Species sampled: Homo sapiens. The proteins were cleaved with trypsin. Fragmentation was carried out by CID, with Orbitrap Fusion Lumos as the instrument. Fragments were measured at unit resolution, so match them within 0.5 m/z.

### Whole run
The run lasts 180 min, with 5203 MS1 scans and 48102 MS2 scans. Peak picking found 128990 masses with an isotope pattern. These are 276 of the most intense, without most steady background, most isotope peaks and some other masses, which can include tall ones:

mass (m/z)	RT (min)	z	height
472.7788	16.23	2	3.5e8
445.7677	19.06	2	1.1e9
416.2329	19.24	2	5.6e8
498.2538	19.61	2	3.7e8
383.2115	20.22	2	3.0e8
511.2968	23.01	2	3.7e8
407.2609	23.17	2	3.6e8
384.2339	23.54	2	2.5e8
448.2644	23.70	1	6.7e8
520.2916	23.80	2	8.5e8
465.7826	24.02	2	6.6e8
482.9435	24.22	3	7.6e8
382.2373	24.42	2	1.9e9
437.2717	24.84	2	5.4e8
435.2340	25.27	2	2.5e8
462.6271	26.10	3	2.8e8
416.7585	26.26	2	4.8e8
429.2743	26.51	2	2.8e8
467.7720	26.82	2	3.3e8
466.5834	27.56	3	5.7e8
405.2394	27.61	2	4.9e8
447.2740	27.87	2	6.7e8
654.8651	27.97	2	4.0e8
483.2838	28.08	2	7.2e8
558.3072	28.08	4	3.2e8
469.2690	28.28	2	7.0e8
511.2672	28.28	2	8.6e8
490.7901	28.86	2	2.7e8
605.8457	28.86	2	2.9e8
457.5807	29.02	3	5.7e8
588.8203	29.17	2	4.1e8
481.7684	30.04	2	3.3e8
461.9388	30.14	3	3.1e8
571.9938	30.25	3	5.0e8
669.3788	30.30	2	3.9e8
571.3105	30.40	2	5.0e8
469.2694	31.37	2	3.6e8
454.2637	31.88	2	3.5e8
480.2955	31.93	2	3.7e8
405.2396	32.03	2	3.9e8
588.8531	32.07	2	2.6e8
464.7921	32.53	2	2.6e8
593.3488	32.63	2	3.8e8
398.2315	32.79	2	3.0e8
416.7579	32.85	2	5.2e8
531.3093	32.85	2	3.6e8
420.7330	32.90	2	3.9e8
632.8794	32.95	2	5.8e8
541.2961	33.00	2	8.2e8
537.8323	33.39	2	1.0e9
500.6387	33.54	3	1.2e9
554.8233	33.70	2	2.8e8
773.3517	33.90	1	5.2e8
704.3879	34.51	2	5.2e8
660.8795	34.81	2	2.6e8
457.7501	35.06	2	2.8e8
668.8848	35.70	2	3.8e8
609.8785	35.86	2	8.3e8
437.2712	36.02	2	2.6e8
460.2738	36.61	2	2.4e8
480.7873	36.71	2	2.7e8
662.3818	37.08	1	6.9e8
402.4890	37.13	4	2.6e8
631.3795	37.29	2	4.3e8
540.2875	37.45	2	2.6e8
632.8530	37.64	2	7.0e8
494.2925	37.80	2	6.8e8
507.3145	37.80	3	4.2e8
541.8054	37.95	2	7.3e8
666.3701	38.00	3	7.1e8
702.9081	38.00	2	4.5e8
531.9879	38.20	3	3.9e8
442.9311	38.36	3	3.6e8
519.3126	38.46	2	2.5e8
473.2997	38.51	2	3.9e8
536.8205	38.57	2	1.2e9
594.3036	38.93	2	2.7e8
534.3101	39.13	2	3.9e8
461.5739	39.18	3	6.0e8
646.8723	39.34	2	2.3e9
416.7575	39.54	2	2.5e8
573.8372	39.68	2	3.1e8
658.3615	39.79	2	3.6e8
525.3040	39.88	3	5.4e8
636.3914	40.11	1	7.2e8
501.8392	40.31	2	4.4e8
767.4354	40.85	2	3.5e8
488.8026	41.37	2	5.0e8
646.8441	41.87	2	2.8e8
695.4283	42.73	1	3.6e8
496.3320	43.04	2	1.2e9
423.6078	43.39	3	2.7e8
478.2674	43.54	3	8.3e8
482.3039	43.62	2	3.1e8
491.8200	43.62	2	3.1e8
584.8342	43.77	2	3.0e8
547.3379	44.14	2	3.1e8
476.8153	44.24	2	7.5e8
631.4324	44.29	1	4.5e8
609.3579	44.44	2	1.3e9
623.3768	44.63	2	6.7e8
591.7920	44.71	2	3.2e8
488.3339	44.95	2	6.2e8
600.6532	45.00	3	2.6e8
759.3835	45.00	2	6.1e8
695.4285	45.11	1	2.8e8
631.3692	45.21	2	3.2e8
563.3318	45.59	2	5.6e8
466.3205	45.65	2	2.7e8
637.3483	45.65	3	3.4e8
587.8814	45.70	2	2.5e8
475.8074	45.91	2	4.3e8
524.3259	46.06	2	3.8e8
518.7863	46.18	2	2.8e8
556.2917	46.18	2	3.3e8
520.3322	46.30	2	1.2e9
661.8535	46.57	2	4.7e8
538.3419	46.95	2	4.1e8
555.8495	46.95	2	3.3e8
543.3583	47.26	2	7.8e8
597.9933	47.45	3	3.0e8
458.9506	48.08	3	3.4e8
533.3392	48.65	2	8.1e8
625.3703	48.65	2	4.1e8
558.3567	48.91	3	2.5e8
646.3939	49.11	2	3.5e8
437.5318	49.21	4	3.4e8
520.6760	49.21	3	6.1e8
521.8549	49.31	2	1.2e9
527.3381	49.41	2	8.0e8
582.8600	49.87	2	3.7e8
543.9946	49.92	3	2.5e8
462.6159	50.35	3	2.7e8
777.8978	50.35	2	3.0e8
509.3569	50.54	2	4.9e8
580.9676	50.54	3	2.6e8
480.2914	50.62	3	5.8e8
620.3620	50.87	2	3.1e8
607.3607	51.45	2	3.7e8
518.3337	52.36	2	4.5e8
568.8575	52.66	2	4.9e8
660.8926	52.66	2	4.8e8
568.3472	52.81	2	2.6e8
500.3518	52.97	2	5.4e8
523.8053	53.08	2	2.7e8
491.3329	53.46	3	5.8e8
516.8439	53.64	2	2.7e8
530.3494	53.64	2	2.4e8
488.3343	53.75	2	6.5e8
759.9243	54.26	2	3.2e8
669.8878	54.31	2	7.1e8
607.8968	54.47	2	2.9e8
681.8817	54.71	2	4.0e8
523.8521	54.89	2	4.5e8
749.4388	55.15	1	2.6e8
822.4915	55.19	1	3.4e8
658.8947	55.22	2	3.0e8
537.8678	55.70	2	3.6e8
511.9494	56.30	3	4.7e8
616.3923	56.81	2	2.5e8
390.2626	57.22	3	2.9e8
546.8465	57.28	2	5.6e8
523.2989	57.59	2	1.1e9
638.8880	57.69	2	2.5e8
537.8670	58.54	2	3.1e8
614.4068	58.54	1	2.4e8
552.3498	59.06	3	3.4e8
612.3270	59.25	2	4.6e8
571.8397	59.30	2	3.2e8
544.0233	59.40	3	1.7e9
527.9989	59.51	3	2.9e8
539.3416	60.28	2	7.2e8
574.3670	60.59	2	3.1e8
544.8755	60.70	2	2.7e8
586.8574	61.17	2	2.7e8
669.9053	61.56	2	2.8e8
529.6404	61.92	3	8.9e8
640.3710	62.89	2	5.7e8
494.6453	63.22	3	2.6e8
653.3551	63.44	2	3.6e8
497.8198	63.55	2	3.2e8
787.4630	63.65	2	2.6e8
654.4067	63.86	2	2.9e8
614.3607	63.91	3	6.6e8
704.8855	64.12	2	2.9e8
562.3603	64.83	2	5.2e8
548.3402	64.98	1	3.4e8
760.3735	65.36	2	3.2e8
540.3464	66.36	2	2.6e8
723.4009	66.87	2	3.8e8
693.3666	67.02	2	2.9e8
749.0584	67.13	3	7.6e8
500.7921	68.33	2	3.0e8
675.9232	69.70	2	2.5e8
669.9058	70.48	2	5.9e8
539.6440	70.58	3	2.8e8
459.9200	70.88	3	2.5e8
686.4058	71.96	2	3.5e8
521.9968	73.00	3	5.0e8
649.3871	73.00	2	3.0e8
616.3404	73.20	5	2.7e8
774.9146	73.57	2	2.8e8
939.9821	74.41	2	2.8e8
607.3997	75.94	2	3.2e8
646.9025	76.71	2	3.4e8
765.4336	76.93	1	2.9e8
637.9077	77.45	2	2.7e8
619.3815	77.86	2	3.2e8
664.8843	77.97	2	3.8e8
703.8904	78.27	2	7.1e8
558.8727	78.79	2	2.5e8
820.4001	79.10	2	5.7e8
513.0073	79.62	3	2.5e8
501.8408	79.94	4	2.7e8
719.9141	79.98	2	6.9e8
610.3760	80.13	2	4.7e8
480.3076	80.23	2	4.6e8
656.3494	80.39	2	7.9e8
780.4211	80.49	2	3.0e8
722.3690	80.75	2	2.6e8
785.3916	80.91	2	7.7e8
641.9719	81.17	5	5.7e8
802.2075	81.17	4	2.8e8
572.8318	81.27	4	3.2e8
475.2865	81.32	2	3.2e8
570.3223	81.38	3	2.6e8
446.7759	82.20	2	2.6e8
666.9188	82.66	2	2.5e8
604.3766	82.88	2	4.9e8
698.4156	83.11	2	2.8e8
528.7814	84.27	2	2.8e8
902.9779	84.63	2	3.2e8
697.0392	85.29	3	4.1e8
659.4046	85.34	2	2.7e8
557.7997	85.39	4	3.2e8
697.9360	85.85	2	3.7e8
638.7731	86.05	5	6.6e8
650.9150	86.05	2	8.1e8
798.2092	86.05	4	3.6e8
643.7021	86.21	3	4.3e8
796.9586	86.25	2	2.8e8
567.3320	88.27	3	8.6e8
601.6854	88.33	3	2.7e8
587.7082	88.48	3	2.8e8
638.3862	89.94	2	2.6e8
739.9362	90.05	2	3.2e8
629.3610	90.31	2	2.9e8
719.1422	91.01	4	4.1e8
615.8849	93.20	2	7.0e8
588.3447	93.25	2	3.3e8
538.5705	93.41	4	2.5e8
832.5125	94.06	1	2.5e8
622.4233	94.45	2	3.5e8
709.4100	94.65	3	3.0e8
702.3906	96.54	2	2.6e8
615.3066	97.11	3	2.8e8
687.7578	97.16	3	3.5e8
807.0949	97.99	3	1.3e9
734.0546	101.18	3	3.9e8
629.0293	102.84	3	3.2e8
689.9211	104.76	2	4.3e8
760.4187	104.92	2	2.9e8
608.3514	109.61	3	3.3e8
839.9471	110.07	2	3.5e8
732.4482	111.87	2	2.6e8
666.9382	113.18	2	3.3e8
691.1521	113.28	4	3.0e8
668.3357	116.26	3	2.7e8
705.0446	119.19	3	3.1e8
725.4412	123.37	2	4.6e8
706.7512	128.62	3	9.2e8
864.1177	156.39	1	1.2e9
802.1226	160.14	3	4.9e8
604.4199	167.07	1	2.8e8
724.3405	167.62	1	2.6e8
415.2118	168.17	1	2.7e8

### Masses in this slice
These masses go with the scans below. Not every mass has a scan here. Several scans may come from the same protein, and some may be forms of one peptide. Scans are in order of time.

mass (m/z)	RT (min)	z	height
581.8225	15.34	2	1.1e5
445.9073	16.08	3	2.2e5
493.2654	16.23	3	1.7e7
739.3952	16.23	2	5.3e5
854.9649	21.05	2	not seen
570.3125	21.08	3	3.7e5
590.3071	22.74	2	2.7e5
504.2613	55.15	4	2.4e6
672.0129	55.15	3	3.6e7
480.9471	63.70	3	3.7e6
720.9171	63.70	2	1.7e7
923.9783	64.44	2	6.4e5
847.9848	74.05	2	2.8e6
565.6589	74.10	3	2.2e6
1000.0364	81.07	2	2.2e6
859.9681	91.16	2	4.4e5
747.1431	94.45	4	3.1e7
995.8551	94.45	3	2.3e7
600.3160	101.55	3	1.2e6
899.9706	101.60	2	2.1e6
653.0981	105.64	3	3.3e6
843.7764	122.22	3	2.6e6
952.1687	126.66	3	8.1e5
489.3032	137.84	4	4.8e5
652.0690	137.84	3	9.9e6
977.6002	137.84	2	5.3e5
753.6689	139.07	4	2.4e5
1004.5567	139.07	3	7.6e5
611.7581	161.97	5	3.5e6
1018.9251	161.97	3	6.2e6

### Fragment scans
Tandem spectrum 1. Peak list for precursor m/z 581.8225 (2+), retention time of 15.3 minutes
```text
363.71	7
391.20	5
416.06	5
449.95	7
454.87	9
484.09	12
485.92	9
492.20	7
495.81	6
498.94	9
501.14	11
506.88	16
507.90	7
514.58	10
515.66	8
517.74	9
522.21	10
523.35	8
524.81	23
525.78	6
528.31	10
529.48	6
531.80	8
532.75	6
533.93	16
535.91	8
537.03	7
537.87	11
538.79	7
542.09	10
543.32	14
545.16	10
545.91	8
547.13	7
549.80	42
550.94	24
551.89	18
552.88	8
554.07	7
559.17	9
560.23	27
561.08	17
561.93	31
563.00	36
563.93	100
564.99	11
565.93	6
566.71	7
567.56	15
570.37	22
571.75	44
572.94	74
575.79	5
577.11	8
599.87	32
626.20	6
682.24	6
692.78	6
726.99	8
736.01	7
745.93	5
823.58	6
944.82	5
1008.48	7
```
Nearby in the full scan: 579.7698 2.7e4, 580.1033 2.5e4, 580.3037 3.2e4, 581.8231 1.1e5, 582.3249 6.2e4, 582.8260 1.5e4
Marked peaks: -
Candidates: none found

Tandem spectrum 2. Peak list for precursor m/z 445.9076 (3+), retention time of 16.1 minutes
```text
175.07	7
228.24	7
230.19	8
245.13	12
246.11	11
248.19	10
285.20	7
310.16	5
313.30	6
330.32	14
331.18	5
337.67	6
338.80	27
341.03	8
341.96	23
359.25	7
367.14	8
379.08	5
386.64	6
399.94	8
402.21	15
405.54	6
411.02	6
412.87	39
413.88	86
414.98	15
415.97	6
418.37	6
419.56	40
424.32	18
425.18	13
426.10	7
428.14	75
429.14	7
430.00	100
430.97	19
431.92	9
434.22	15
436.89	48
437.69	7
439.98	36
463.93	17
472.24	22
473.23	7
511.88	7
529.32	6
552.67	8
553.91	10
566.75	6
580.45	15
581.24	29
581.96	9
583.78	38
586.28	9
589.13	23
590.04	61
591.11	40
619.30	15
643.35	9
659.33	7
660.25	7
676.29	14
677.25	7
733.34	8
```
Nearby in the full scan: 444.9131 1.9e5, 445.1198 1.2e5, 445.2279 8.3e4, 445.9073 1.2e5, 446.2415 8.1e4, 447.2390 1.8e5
Marked peaks:
175.07	y1
245.13	y4^2
338.80	b6^2
359.25	y8^2
367.14	b7^2
439.98	precursor-H2O^3
472.24	b4
473.23	b4+i
581.24	b12^2
619.30	b5
676.29	b6
677.25	b6+i
733.34	b7
Candidates:
1. [+229.1629]-GAGGFGGGGGTRR (0.99)
From: THO complex subunit 4 (ALYREF, Q86V81)

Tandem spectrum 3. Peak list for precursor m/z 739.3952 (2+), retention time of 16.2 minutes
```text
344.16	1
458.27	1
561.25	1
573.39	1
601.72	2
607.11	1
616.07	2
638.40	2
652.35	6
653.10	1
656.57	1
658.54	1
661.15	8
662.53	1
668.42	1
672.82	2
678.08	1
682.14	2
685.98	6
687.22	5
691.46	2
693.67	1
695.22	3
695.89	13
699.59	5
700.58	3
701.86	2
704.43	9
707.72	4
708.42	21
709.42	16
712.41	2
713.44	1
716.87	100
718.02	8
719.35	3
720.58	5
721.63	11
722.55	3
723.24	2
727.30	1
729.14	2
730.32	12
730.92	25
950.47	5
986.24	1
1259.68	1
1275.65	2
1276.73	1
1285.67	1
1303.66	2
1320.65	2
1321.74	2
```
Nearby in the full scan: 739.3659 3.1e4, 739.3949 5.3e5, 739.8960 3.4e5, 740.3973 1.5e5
Marked peaks:
652.35	b13^2
691.46	y8-NH3
708.42	y8
730.32	precursor-H2O^2
950.47	y12
1303.66	b13
Candidates:
1. [+229.1629]-NR[+28.0313]GAGGFGGGGGTR (0.90)
From: THO complex subunit 4 (ALYREF, Q86V81)

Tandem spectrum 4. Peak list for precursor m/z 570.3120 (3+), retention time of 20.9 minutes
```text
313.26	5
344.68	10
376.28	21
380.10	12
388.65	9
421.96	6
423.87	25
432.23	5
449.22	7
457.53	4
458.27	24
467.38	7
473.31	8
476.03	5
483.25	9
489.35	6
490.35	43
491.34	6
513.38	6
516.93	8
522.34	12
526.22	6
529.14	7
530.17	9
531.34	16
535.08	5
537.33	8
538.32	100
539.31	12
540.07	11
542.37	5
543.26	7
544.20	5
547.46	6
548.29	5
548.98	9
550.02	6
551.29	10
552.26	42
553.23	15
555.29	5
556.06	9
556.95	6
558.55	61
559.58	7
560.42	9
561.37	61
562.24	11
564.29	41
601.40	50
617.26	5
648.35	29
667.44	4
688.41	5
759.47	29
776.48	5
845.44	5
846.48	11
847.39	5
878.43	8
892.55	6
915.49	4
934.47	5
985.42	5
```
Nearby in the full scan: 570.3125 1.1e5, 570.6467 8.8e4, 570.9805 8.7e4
Marked peaks:
344.68	b5^2
376.28	y1
380.10	b6^2
388.65	y5^2
432.23	y6^2
458.27	b8-H2O^2
473.31	y2-NH3
489.35	b3
490.35	y2
491.34	y2+i
522.34	b9-H2O^2
531.34	b9^2
561.37	y3
562.24	y3+i
564.29	precursor-H2O^3
601.40	b11-H2O^2
648.35	y4
667.44	b12^2
688.41	b5
759.47	b6
776.48	y5
845.44	y6-H2O
846.48	b7
847.39	b7+i
915.49	b8-H2O
Candidates:
1. [+229.1629]-TSAQAASSQSANK[+229.1629] (0.99)
From: Transmembrane protein 131 (TMEM131, Q92545)

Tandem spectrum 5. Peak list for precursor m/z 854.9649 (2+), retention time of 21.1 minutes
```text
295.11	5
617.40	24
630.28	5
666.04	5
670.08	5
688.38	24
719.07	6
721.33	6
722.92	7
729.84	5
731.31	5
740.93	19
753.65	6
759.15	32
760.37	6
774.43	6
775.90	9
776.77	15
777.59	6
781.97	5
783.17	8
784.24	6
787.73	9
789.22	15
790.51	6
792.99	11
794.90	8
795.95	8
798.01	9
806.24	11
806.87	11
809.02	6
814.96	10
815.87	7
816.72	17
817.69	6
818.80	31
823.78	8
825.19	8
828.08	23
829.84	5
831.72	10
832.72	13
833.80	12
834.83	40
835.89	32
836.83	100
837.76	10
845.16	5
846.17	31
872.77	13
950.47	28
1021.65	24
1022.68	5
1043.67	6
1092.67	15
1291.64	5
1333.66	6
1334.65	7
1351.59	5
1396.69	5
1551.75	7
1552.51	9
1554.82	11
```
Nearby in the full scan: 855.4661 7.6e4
Marked peaks:
617.40	b4
630.28	y4-H2O
688.38	b5
759.15	b6
846.17	precursor-H2O^2
950.47	y7
1021.65	y8
1022.68	y8+i
1043.67	b9-H2O
1092.67	y9
1291.64	y11
1333.66	b12
Candidates:
1. [+229.1629]-TSAQAASSQSANK[+229.1629] (0.99)
From: Transmembrane protein 131 (TMEM131, Q92545)

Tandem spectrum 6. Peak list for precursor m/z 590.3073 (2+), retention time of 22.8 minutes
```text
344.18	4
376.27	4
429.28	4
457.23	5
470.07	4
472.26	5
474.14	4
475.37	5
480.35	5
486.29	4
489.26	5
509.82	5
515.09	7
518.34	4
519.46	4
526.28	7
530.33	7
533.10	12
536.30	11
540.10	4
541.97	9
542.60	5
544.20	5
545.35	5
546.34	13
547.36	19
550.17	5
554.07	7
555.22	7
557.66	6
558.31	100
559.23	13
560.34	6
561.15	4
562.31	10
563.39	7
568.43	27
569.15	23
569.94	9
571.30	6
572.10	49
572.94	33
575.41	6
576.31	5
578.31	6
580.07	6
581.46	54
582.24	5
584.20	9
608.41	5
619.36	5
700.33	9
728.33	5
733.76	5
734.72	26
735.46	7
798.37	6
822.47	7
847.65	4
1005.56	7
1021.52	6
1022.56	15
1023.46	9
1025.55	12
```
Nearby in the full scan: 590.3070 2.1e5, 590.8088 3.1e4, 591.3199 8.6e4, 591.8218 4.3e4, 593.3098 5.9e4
Marked peaks:
429.28	y5-H2O
472.26	b4
486.29	y6-H2O
544.20	y7-NH3
581.46	precursor-H2O^2
619.36	b5
822.47	y10
1005.56	b11
Candidates:
1. [+229.1629]-GAGGFGGGGGTR (0.90)
From: THO complex subunit 4 (ALYREF, Q86V81)

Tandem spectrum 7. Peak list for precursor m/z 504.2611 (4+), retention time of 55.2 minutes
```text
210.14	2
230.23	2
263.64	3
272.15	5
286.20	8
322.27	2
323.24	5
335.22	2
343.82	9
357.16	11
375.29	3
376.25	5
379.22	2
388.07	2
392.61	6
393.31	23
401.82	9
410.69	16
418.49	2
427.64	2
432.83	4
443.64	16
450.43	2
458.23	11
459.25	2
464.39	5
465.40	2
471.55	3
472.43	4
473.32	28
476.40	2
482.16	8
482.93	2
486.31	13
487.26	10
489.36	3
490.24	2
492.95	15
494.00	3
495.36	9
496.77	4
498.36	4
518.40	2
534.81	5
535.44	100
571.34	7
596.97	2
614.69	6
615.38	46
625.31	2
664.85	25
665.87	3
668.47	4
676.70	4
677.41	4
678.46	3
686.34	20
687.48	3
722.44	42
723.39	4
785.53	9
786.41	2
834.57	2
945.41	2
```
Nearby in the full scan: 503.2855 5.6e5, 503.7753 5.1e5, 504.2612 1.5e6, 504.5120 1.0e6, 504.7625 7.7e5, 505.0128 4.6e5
Marked peaks:
343.82	b4^2
357.16	y7^3
376.25	y1
393.31	b5^2
410.69	y8^3
443.64	y9^3
458.23	b2
459.25	b2+i
473.32	b6^2
482.16	y10^3
489.36	y2
535.44	y7^2
571.34	b3
615.38	y8^2
664.85	y9^2
686.34	b4
687.48	b4+i
722.44	y10^2
785.53	b5
786.41	b5+i
945.41	b6
Candidates:
1. [+229.1629]-NNIDVC[+57.0215]PEC[+57.0215]GHLK[+229.1629] (0.99)
From: Large ribosomal subunit protein bL32m (MRPL32, Q9BYC8)

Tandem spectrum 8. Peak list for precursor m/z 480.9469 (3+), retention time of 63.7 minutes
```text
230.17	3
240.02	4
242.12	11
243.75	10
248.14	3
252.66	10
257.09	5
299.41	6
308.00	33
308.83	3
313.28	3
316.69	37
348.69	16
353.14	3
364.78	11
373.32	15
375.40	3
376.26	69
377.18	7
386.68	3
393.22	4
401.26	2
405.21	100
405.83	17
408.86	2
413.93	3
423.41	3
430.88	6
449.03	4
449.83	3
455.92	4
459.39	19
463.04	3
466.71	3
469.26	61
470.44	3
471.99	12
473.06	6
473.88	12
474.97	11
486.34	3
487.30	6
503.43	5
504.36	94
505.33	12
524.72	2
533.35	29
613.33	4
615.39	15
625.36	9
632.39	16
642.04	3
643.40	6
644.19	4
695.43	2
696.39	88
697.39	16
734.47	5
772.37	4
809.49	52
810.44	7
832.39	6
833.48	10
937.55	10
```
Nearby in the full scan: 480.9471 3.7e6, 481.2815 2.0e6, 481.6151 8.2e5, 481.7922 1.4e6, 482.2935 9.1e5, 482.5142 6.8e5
Marked peaks:
252.66	y2^2
316.69	y3^2
348.69	b4^2
373.32	y4^2
376.26	y1
377.18	y1+i
393.22	b1
405.21	b5^2
408.86	y5^2
469.26	b6^2
486.34	y2-H2O
487.30	y2-NH3
504.36	y2
505.33	y2+i
533.35	b7^2
615.39	y3-NH3
625.36	b3
632.39	y3
696.39	b4
697.39	b4+i
809.49	b5
810.44	b5+i
937.55	b6
Candidates:
1. [+229.1629]-YTMALQQK[+229.1629] (0.99)
From: Anaphase-promoting complex subunit 7 (ANAPC7, Q9UJX3)

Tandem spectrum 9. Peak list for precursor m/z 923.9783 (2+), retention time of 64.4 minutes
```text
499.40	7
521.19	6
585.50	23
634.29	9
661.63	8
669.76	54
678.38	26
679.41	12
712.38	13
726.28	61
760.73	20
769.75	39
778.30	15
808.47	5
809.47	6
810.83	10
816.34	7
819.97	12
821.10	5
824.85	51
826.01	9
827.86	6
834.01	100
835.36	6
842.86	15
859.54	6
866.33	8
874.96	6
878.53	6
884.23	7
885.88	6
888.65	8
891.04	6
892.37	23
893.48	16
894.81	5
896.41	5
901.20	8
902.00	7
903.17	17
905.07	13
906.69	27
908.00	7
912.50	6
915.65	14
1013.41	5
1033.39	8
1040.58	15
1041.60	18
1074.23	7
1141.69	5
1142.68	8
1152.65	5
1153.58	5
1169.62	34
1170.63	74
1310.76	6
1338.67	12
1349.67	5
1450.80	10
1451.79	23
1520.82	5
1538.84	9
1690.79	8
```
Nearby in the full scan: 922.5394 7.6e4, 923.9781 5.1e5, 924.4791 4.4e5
Marked peaks:
499.40	b2
585.50	b10^2
669.76	b12^2
678.38	y6
679.41	y6+i
712.38	a5
726.28	b13^2
769.75	b14^2
1033.39	y10-NH3
1040.58	b9
1141.69	a10
1152.65	b10-NH3
1169.62	b10
1450.80	b13
1520.82	b14-NH3
Candidates:
1. [+229.1629]-LRGPSGGGEEPALSQY (0.70)
2. none of these (0.30)
From: Nuclear pore complex protein Nup88 (NUP88, Q99567), if the peptide is right

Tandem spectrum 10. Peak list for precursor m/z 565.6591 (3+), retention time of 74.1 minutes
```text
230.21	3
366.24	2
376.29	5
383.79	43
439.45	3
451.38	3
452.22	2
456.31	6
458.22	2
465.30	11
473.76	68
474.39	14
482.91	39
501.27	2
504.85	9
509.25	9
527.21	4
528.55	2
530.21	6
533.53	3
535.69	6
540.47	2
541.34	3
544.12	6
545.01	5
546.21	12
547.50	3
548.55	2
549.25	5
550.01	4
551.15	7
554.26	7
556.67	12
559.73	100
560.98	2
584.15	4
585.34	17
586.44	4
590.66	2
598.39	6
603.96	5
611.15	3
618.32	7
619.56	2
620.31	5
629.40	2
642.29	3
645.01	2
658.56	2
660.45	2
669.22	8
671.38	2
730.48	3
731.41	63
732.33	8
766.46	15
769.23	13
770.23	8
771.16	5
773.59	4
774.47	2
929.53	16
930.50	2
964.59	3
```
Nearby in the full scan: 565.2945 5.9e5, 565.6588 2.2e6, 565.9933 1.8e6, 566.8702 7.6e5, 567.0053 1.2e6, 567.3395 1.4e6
Marked peaks:
383.79	y8^2
456.31	y4
465.30	b7^2
473.76	y10-H2O^2
482.91	y10^2
504.85	b8-H2O^2
509.25	y5-H2O
559.73	precursor-H2O^3
598.39	y6
618.32	b4
620.31	b11^2
669.22	b12^2 or y7
731.41	b5
732.33	b5+i
766.46	y8
929.53	b7
930.50	b7+i
964.59	y10
Candidates:
1. [+229.1629]-DTTALPTPAAAPAIR (0.99)
From: Isoform 2 of Immortalization up-regulated protein (IMUP, Q9GZP8-2)

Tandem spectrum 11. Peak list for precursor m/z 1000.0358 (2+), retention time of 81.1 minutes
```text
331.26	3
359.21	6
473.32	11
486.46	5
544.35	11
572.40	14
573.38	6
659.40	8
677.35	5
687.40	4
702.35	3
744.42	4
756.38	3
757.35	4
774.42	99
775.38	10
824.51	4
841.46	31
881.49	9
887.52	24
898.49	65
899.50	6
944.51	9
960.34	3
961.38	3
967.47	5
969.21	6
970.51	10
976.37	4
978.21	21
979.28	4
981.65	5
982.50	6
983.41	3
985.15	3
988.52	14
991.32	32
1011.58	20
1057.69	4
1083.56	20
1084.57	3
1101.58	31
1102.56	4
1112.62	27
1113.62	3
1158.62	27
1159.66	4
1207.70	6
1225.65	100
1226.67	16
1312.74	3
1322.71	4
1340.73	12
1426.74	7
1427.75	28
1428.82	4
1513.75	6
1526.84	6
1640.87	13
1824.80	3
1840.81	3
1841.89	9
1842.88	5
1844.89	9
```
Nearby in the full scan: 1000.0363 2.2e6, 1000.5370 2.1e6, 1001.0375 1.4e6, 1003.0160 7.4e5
Marked peaks:
331.26	a1
359.21	b1
473.32	b2
486.46	y4
544.35	a3
572.40	b3
573.38	y5
659.40	b4
687.40	y6
744.42	y7
756.38	b5-H2O
757.35	b5-NH3
774.42	b5
775.38	b5+i
824.51	y8-NH3
841.46	y8
881.49	y9-NH3
887.52	b6
898.49	y9
899.50	y9+i
970.51	b7-H2O
988.52	b7
991.32	precursor-H2O^2
1011.58	y10
1083.56	b8-H2O
1101.58	b8
1102.56	b8+i
1112.62	y11
1113.62	y11+i
1158.62	b9
1159.66	b9+i
1207.70	y12-H2O
1225.65	y12
1226.67	y12+i
1312.74	b11
1322.71	y13-H2O
1340.73	y13
1426.74	b12
1427.75	y14
1428.82	y14+i
1513.75	b13
1526.84	y15
1640.87	y16
Candidates:
1. [+229.1629]-ENVSDLTLGPGNSPITR (0.99)
From: AMMECR1-like protein (AMMECR1L, Q6DCA0)

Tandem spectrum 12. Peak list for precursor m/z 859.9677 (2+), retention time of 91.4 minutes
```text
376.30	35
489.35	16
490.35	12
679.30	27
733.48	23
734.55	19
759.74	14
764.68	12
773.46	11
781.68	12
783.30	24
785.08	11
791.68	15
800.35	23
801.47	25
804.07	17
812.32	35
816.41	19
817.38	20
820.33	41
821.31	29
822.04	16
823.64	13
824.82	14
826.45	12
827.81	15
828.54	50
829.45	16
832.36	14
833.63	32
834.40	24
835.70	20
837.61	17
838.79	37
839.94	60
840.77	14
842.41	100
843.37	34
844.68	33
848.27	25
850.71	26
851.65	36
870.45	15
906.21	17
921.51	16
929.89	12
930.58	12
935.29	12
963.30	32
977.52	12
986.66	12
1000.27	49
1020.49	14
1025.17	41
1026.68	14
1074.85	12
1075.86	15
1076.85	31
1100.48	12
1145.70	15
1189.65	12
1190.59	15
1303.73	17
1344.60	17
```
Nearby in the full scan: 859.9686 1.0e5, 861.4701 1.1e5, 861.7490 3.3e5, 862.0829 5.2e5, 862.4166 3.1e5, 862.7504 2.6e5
Marked peaks: -
Candidates: unidentified

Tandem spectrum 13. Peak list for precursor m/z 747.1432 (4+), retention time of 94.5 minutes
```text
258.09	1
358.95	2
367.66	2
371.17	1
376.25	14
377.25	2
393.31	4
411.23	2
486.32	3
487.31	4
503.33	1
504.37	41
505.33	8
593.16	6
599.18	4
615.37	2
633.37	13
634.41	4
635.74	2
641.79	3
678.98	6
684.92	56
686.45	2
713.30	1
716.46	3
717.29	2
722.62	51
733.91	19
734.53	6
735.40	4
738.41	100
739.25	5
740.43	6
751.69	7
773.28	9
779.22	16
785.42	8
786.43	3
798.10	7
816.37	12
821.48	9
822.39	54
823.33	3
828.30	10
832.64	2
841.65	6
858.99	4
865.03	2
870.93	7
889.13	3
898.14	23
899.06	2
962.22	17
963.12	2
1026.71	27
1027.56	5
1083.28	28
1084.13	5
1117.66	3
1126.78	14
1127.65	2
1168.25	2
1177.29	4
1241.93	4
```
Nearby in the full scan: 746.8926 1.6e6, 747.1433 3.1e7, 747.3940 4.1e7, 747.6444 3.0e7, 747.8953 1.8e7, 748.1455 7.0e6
Marked peaks:
376.25	y1
486.32	y2-H2O
487.31	y2-NH3
504.37	y2
505.33	y2+i
633.37	y3
716.46	y4-H2O
734.53	y4
735.40	y4+i
798.10	b10^2
821.48	y5
841.65	b11^2
898.14	b12^2
962.22	b13^2
1026.71	b14^2
1083.28	b15^2
1117.66	b16-H2O^2
1126.78	b16^2
Candidates:
1. [+229.1629]-FLGSDEEDK[+229.1629]DSLQELSTEQK[+229.1629] (0.99)
From: Nuclear pore complex protein Nup88 (NUP88, Q99567)

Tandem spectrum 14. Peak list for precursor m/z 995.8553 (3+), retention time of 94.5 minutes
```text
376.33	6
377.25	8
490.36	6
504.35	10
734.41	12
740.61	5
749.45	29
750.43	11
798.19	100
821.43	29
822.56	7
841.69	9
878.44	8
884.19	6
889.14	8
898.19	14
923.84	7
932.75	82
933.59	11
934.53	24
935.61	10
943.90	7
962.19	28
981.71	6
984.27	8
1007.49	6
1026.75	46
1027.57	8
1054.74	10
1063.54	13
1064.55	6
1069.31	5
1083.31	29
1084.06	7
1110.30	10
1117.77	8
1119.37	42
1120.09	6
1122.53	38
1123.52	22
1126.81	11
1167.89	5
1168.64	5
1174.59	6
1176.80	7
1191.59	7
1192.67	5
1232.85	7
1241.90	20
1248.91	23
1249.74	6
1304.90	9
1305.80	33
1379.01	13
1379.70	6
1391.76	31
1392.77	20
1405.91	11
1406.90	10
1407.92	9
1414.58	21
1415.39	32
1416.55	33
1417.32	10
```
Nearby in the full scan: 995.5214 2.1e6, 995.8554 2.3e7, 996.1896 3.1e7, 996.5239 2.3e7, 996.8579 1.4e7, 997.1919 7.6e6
Same neutral mass as scan 13, at another charge and at about the same time. The peaks in common include that scan's b13^2, b14^2, b15^2, b16^2, y1, y2, y4 and y5.
Marked peaks:
376.33	y1
377.25	b1
490.36	b2
504.35	y2
734.41	y4
749.45	b5
750.43	b5+i
798.19	b10^2
821.43	y5
822.56	y5+i
841.69	b11^2
878.44	b6
889.14	b12-H2O^2
898.19	b12^2
932.75	y12^2
934.53	y6
935.61	y6+i
962.19	b13^2
1007.49	b7
1026.75	b14^2
1054.74	y14^2
1063.54	y7
1064.55	y7+i
1083.31	b15^2
1110.30	y15-H2O^2
1117.77	b16-H2O^2
1119.37	y15^2
1122.53	b8
1123.52	b8+i
1126.81	b16^2
1174.59	y8-NH3
1176.80	y16^2
1191.59	y8
1192.67	y8+i
1241.90	b18^2
1248.91	y18^2
1305.80	b19^2
1391.76	y10
1392.77	y10+i
Candidates:
1. [+229.1629]-FLGSDEEDK[+229.1629]DSLQELSTEQK[+229.1629] (0.99)
From: Nuclear pore complex protein Nup88 (NUP88, Q99567)

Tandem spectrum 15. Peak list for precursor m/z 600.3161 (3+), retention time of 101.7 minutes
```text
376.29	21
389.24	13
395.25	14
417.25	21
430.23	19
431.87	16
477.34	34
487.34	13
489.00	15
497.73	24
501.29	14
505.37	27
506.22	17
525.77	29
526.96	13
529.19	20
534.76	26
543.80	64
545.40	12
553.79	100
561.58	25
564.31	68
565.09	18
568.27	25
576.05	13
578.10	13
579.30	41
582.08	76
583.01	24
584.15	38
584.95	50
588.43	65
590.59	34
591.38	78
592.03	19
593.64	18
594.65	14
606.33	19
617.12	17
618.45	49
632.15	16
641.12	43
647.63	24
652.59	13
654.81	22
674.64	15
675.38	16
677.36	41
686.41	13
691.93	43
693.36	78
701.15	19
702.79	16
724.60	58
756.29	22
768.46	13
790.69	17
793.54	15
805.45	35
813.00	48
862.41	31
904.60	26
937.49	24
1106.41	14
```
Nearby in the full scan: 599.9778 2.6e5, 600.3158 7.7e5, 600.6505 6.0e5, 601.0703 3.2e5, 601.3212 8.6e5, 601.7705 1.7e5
Marked peaks:
417.25	y3
431.87	y7^2
497.73	b7^2
505.37	y8^2
553.79	y9^2
564.31	y4
606.33	b3
618.45	b9^2
675.38	b4-H2O
677.36	y5
691.93	b10^2
693.36	b4
756.29	b11^2
805.45	y6
813.00	b12^2
862.41	y7
937.49	b6
Candidates:
1. [+229.1629]-QTFSPFGQIM[+15.9949]EIR (0.99)
From: Cytotoxic granule associated RNA binding protein TIA1 (TIA1, P31483) (or a close relative)

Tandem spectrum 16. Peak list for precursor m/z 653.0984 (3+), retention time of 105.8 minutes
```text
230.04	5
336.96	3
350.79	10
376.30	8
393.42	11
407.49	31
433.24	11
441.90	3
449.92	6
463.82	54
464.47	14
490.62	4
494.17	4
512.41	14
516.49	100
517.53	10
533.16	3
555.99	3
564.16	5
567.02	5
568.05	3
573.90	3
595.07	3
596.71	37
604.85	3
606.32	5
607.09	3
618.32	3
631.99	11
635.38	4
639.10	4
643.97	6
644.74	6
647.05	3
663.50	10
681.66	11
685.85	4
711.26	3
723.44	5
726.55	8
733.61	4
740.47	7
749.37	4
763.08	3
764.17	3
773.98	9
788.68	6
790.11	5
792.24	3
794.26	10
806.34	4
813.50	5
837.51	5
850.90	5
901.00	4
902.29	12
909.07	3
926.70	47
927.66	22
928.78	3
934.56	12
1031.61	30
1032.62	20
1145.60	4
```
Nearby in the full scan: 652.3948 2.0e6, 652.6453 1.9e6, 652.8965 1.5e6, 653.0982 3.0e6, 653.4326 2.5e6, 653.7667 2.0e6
Marked peaks:
350.79	b2^2
376.30	y1
407.49	b3^2
433.24	y2
463.82	b4^2
512.41	b5^2
516.49	y8^2
596.71	b7^2
635.38	y4-H2O
681.66	b9^2
685.85	y11^2
763.08	b10^2
837.51	y6
926.70	b4
927.66	b4+i
934.56	y7
1031.61	y8
1032.62	y8+i
Candidates:
1. [+229.1629]-K[+229.1629]LIIPPALGYGK[+229.1629] (0.99)
From: Peptidyl-prolyl cis-trans isomerase FKBP14 (FKBP14, Q9NWM8)

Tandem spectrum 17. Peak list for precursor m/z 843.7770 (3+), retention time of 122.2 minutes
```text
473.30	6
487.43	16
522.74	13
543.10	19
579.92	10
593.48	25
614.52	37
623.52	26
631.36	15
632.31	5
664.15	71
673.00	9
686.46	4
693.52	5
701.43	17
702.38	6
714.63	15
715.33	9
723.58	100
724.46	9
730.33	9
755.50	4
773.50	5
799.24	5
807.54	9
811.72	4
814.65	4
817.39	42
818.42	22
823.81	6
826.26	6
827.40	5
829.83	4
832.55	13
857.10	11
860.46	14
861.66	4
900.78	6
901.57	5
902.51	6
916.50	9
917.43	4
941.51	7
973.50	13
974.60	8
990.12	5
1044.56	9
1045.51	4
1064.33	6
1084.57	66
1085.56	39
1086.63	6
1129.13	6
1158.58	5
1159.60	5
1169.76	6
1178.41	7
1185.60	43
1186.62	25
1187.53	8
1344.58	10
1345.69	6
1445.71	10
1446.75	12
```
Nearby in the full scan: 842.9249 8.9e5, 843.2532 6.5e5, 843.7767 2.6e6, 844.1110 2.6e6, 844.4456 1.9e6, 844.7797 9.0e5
Marked peaks:
487.43	b7^2
522.74	b8^2
579.92	b9^2
593.48	y11^2
623.52	b10^2
631.36	y5
632.31	y5+i
664.15	b11-H2O^2
673.00	b11^2
686.46	y13^2
714.63	b12-H2O^2
723.58	b12^2
730.33	y6
807.54	b14^2
817.39	y7
818.42	y7+i
857.10	b15^2
860.46	b6
916.50	y8
917.43	y8+i
973.50	b7
974.60	b7+i
1044.56	b8
1045.51	b8+i
1084.57	y10
1085.56	y10+i
1158.58	b9
1185.60	y11
1186.62	y11+i
1344.58	b11
1345.69	b11+i
1445.71	b12
Candidates:
1. [+229.1629]-AEMIDALANSVTPAVSVNNEVR (0.90)
From: Transcription initiation factor TFIID subunit 2 (TAF2, Q6P1X5)

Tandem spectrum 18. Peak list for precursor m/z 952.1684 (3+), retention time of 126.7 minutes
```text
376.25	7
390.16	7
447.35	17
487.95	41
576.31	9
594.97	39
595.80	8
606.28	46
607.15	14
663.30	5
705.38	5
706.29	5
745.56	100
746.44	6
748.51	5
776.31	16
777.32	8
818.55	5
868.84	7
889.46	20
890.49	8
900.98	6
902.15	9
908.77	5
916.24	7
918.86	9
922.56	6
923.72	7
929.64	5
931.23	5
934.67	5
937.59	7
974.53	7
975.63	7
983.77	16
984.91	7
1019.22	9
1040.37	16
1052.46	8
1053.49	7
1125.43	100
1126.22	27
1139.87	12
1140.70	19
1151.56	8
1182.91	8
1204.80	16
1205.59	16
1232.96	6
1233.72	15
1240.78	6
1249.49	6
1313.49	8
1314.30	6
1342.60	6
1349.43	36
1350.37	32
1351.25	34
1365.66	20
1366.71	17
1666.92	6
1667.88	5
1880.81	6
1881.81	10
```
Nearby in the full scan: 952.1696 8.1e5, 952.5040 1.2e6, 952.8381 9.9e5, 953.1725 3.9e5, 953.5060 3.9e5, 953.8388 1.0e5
Marked peaks:
376.25	y1
390.16	b1
447.35	y2
487.95	y6^2
576.31	y3
594.97	y8^2
606.28	b3
607.15	b3+i
663.30	b4
705.38	y4
745.56	y11^2
776.31	b5 or b12^2
818.55	y5
889.46	b6
890.49	b6+i
902.15	y14^2
974.53	y6
983.77	y15^2
1019.22	b16^2
1040.37	y16^2
1052.46	b7
1125.43	y18^2
1139.87	b18^2
1151.56	b8
1182.91	y19^2
1204.80	b19^2
1365.66	b10
1366.71	b10+i
1666.92	b13
1667.88	b13+i
1880.81	b15
Candidates:
1. [+229.1629]-C[+57.0215]TDGIIYVVDSVDVDRLEEAK[+229.1629] (0.99)
From: ADP-ribosylation factor-like protein 4C (ARL4C, P56559)

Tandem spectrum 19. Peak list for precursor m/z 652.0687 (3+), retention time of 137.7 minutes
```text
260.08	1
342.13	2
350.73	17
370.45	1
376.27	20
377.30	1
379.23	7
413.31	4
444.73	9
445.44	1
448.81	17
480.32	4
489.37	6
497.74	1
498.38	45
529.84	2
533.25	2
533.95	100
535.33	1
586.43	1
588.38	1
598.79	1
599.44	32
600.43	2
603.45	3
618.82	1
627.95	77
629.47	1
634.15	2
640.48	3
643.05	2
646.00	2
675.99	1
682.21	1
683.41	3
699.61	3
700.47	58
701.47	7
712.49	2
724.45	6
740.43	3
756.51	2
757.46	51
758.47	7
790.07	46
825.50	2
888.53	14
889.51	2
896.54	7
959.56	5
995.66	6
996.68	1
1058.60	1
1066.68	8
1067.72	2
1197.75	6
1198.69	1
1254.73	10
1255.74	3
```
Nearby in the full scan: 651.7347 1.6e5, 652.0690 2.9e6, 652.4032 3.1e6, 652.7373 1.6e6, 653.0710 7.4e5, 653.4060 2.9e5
Marked peaks:
350.73	y4^2
376.27	y1
377.30	y1+i
379.23	y5^2
413.31	b5^2
444.73	y6^2
448.81	b6^2
480.32	y7^2
489.37	y2
498.38	b7^2
529.84	y8^2
533.95	b8^2
599.44	b9^2
603.45	y3
627.95	b10^2
683.41	y4-NH3
700.47	y4
701.47	y4+i
712.49	b4
724.45	b12-H2O^2
740.43	y5-NH3
757.46	y5
758.47	y5+i
790.07	b13^2
888.53	y6
889.51	y6+i
896.54	b6
959.56	y7
995.66	b7
996.68	b7+i
1058.60	y8
1066.68	b8
1067.72	b8+i
1197.75	b9
1198.69	b9+i
1254.73	b10
1255.74	b10+i
Candidates:
1. [+229.1629]-ILQQLAVAMGPNIK[+229.1629] (0.99)
From: Cytoskeleton-associated protein 5 (CKAP5, Q14008)

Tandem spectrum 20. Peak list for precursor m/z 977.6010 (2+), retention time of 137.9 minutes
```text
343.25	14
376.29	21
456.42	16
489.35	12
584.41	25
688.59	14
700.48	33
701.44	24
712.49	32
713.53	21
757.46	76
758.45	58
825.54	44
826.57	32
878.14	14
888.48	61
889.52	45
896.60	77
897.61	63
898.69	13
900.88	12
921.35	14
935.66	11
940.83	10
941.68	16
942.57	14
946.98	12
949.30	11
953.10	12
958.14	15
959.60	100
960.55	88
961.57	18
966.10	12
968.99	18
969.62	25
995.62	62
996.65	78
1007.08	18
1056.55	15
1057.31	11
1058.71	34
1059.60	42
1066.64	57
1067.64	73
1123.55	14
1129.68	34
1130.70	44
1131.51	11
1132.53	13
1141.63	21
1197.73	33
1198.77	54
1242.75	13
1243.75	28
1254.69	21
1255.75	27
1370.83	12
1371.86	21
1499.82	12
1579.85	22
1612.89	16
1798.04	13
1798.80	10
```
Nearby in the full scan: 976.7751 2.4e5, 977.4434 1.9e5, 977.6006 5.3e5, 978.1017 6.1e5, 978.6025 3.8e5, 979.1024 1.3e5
The same neutral mass as scan 19, at another charge and at about the same time. The peaks in common include scan 19's b10, y1, y2, y4, y5, y6, y7 and y8.
Marked peaks:
343.25	b1
376.29	y1
456.42	b2
489.35	y2
584.41	b3
700.48	y4
712.49	b4
757.46	y5
825.54	b5
888.48	y6
896.60	b6
959.60	y7
995.62	b7
1058.71	y8
1066.64	b8
1129.68	y9
1197.73	b9
1242.75	y10
1254.69	b10
1370.83	y11
Candidates:
1. [+229.1629]-ILQQLAVAMGPNIK[+229.1629] (0.99)
From: Cytoskeleton-associated protein 5 (CKAP5, Q14008)

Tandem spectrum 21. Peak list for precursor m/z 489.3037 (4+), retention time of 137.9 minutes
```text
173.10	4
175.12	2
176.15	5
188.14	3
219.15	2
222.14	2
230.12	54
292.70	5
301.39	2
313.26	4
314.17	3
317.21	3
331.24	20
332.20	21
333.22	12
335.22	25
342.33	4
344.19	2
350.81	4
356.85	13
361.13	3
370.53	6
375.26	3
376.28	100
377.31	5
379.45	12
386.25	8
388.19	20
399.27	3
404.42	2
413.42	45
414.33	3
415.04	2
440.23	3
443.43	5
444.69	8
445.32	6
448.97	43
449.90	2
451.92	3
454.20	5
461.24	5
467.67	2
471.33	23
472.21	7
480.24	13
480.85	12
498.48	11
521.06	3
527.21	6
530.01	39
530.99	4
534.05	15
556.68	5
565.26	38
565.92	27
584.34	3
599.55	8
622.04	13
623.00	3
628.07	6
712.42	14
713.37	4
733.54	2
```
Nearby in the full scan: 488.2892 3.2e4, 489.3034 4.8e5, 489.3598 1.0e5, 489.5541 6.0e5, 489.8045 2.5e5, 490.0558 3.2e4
Same neutral mass as scan 19, at another charge and at about the same time. Shared peaks include that scan's b7^2, b8^2, b9^2, y1, y5^2, y6^2, y7^2 and y8^2.
Marked peaks:
356.85	b4^2
376.28	y1
377.31	y1+i
379.45	y5^2
413.42	b5^2
444.69	y6^2
448.97	b6^2
480.24	y7^2
498.48	b7^2
530.01	y8^2
534.05	b8^2
565.26	y9^2
584.34	b3
599.55	b9^2
622.04	y10^2
712.42	b4
713.37	b4+i
Candidates:
1. [+229.1629]-ILQQLAVAMGPNIK[+229.1629] (0.99)
From: Cytoskeleton-associated protein 5 (CKAP5, Q14008)

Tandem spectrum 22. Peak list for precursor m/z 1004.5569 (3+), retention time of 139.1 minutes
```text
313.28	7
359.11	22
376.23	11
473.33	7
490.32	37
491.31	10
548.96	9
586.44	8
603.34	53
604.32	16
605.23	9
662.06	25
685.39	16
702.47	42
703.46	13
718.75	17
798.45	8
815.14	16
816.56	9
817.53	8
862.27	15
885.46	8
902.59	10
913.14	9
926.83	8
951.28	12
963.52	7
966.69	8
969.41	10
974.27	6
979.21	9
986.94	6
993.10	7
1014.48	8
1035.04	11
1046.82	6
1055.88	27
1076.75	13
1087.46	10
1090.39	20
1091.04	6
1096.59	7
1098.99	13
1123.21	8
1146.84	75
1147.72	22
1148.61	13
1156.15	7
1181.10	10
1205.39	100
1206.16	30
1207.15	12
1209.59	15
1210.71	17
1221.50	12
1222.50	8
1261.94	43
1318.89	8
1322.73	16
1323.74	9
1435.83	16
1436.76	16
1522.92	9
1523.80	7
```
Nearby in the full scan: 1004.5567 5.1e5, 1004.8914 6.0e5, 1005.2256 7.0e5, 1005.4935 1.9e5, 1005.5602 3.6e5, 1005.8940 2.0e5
Marked peaks:
359.11	b1
376.23	y1
473.33	y2-NH3
490.32	y2
491.31	y2+i
548.96	b8^2
586.44	y3-NH3
603.34	y3
604.32	y3+i
685.39	b4
702.47	y4
703.46	y4+i
718.75	b11^2
798.45	y5-NH3
862.27	b14^2
902.59	y6
926.83	b15^2
1096.59	b8
1098.99	b18^2
1146.84	b19-H2O^2
1205.39	b20^2
1209.59	b9
1261.94	b21^2
1318.89	b22^2 or y22-NH3^2
1322.73	b10
1323.74	b10+i
1435.83	b11
1436.76	b11+i
1522.92	b12
1523.80	b12+i
Candidates:
1. [+229.1629]-EPQTPTNVIILSEAEEESLVLNK[+229.1629] (0.99)
From: Nuclear pore complex protein Nup88 (NUP88, Q99567)

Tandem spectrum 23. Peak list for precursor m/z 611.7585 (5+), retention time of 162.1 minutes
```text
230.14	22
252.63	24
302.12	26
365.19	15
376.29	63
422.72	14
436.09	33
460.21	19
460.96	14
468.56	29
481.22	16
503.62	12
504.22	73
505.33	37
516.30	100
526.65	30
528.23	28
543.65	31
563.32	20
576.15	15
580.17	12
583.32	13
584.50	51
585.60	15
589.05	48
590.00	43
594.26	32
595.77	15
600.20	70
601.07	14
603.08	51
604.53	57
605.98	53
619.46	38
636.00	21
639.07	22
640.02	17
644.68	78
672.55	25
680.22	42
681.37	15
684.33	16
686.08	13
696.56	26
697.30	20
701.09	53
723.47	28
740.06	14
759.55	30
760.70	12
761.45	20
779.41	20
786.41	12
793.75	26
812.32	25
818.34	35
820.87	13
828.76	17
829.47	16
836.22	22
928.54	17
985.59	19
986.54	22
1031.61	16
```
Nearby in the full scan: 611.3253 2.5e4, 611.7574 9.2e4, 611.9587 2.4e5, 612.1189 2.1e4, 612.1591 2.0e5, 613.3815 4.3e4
Marked peaks:
376.29	y1
504.22	y2
603.08	y3
636.00	y10^2
684.33	y4-H2O
928.54	b14^2
1031.61	b7
Candidates:
1. [+229.1629]-IYVAELIQQLQQQALSEPAVVQK[+229.1629] (0.90)
From: Large ribosomal subunit protein bL28m (MRPL28, Q13084)

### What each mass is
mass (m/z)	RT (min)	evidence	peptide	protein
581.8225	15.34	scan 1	unlabelled	-
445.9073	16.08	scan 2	[+229.1629]-GAGGFGGGGGTRR	ALYREF
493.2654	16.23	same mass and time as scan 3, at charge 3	[+229.1629]-NR[+28.0313]GAGGFGGGGGTR	ALYREF
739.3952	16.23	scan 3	[+229.1629]-NR[+28.0313]GAGGFGGGGGTR	ALYREF
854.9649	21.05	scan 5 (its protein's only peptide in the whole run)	[+229.1629]-TSAQAASSQSANK[+229.1629]	TMEM131 (rests on one peptide)
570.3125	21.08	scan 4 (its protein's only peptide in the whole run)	[+229.1629]-TSAQAASSQSANK[+229.1629]	TMEM131 (rests on one peptide)
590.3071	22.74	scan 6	[+229.1629]-GAGGFGGGGGTR	ALYREF
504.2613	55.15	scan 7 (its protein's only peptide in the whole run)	[+229.1629]-NNIDVC[+57.0215]PEC[+57.0215]GHLK[+229.1629]	MRPL32 (rests on one peptide)
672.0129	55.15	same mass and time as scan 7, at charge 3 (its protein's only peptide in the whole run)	[+229.1629]-NNIDVC[+57.0215]PEC[+57.0215]GHLK[+229.1629]	MRPL32 (rests on one peptide)
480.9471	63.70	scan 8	[+229.1629]-YTMALQQK[+229.1629]	ANAPC7
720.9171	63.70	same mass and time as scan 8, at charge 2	[+229.1629]-YTMALQQK[+229.1629]	ANAPC7
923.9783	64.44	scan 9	[+229.1629]-LRGPSGGGEEPALSQY (uncertain)	NUP88, if the peptide is right
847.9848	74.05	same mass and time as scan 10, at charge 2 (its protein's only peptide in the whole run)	[+229.1629]-DTTALPTPAAAPAIR	IMUP (rests on one peptide)
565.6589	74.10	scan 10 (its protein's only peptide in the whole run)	[+229.1629]-DTTALPTPAAAPAIR	IMUP (rests on one peptide)
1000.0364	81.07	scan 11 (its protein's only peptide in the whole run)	[+229.1629]-ENVSDLTLGPGNSPITR	AMMECR1L (rests on one peptide)
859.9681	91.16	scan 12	unlabelled	-
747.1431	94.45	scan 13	[+229.1629]-FLGSDEEDK[+229.1629]DSLQELSTEQK[+229.1629]	NUP88
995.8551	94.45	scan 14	[+229.1629]-FLGSDEEDK[+229.1629]DSLQELSTEQK[+229.1629]	NUP88
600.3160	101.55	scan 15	[+229.1629]-QTFSPFGQIM[+15.9949]EIR	TIA1 (or a close relative)
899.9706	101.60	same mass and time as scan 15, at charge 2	[+229.1629]-QTFSPFGQIM[+15.9949]EIR	TIA1 (or a close relative)
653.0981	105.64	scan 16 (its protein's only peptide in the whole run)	[+229.1629]-K[+229.1629]LIIPPALGYGK[+229.1629]	FKBP14 (rests on one peptide)
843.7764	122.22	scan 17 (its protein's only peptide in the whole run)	[+229.1629]-AEMIDALANSVTPAVSVNNEVR	TAF2 (rests on one peptide)
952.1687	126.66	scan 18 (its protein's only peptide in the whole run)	[+229.1629]-C[+57.0215]TDGIIYVVDSVDVDRLEEAK[+229.1629]	ARL4C (rests on one peptide)
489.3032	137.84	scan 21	[+229.1629]-ILQQLAVAMGPNIK[+229.1629]	CKAP5
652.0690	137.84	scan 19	[+229.1629]-ILQQLAVAMGPNIK[+229.1629]	CKAP5
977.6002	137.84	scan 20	[+229.1629]-ILQQLAVAMGPNIK[+229.1629]	CKAP5
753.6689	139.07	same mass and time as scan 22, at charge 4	[+229.1629]-EPQTPTNVIILSEAEEESLVLNK[+229.1629]	NUP88
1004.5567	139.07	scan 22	[+229.1629]-EPQTPTNVIILSEAEEESLVLNK[+229.1629]	NUP88
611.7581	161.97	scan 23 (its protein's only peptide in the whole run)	[+229.1629]-IYVAELIQQLQQQALSEPAVVQK[+229.1629]	MRPL28 (rests on one peptide)
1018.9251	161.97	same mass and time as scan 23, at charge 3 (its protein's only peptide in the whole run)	[+229.1629]-IYVAELIQQLQQQALSEPAVVQK[+229.1629]	MRPL28 (rests on one peptide)

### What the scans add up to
- Scans 2, 3 and 6: 3 peptides of THO complex subunit 4 (ALYREF, Q86V81). These scans cover residues 203-217 of its 257 residues.
- Scans 13, 14 and 22: 2 peptides of Nuclear pore complex protein Nup88 (NUP88, Q99567). These scans cover residues 204-226 and 427-446 of its 741 residues. Scan 9 may belong here too.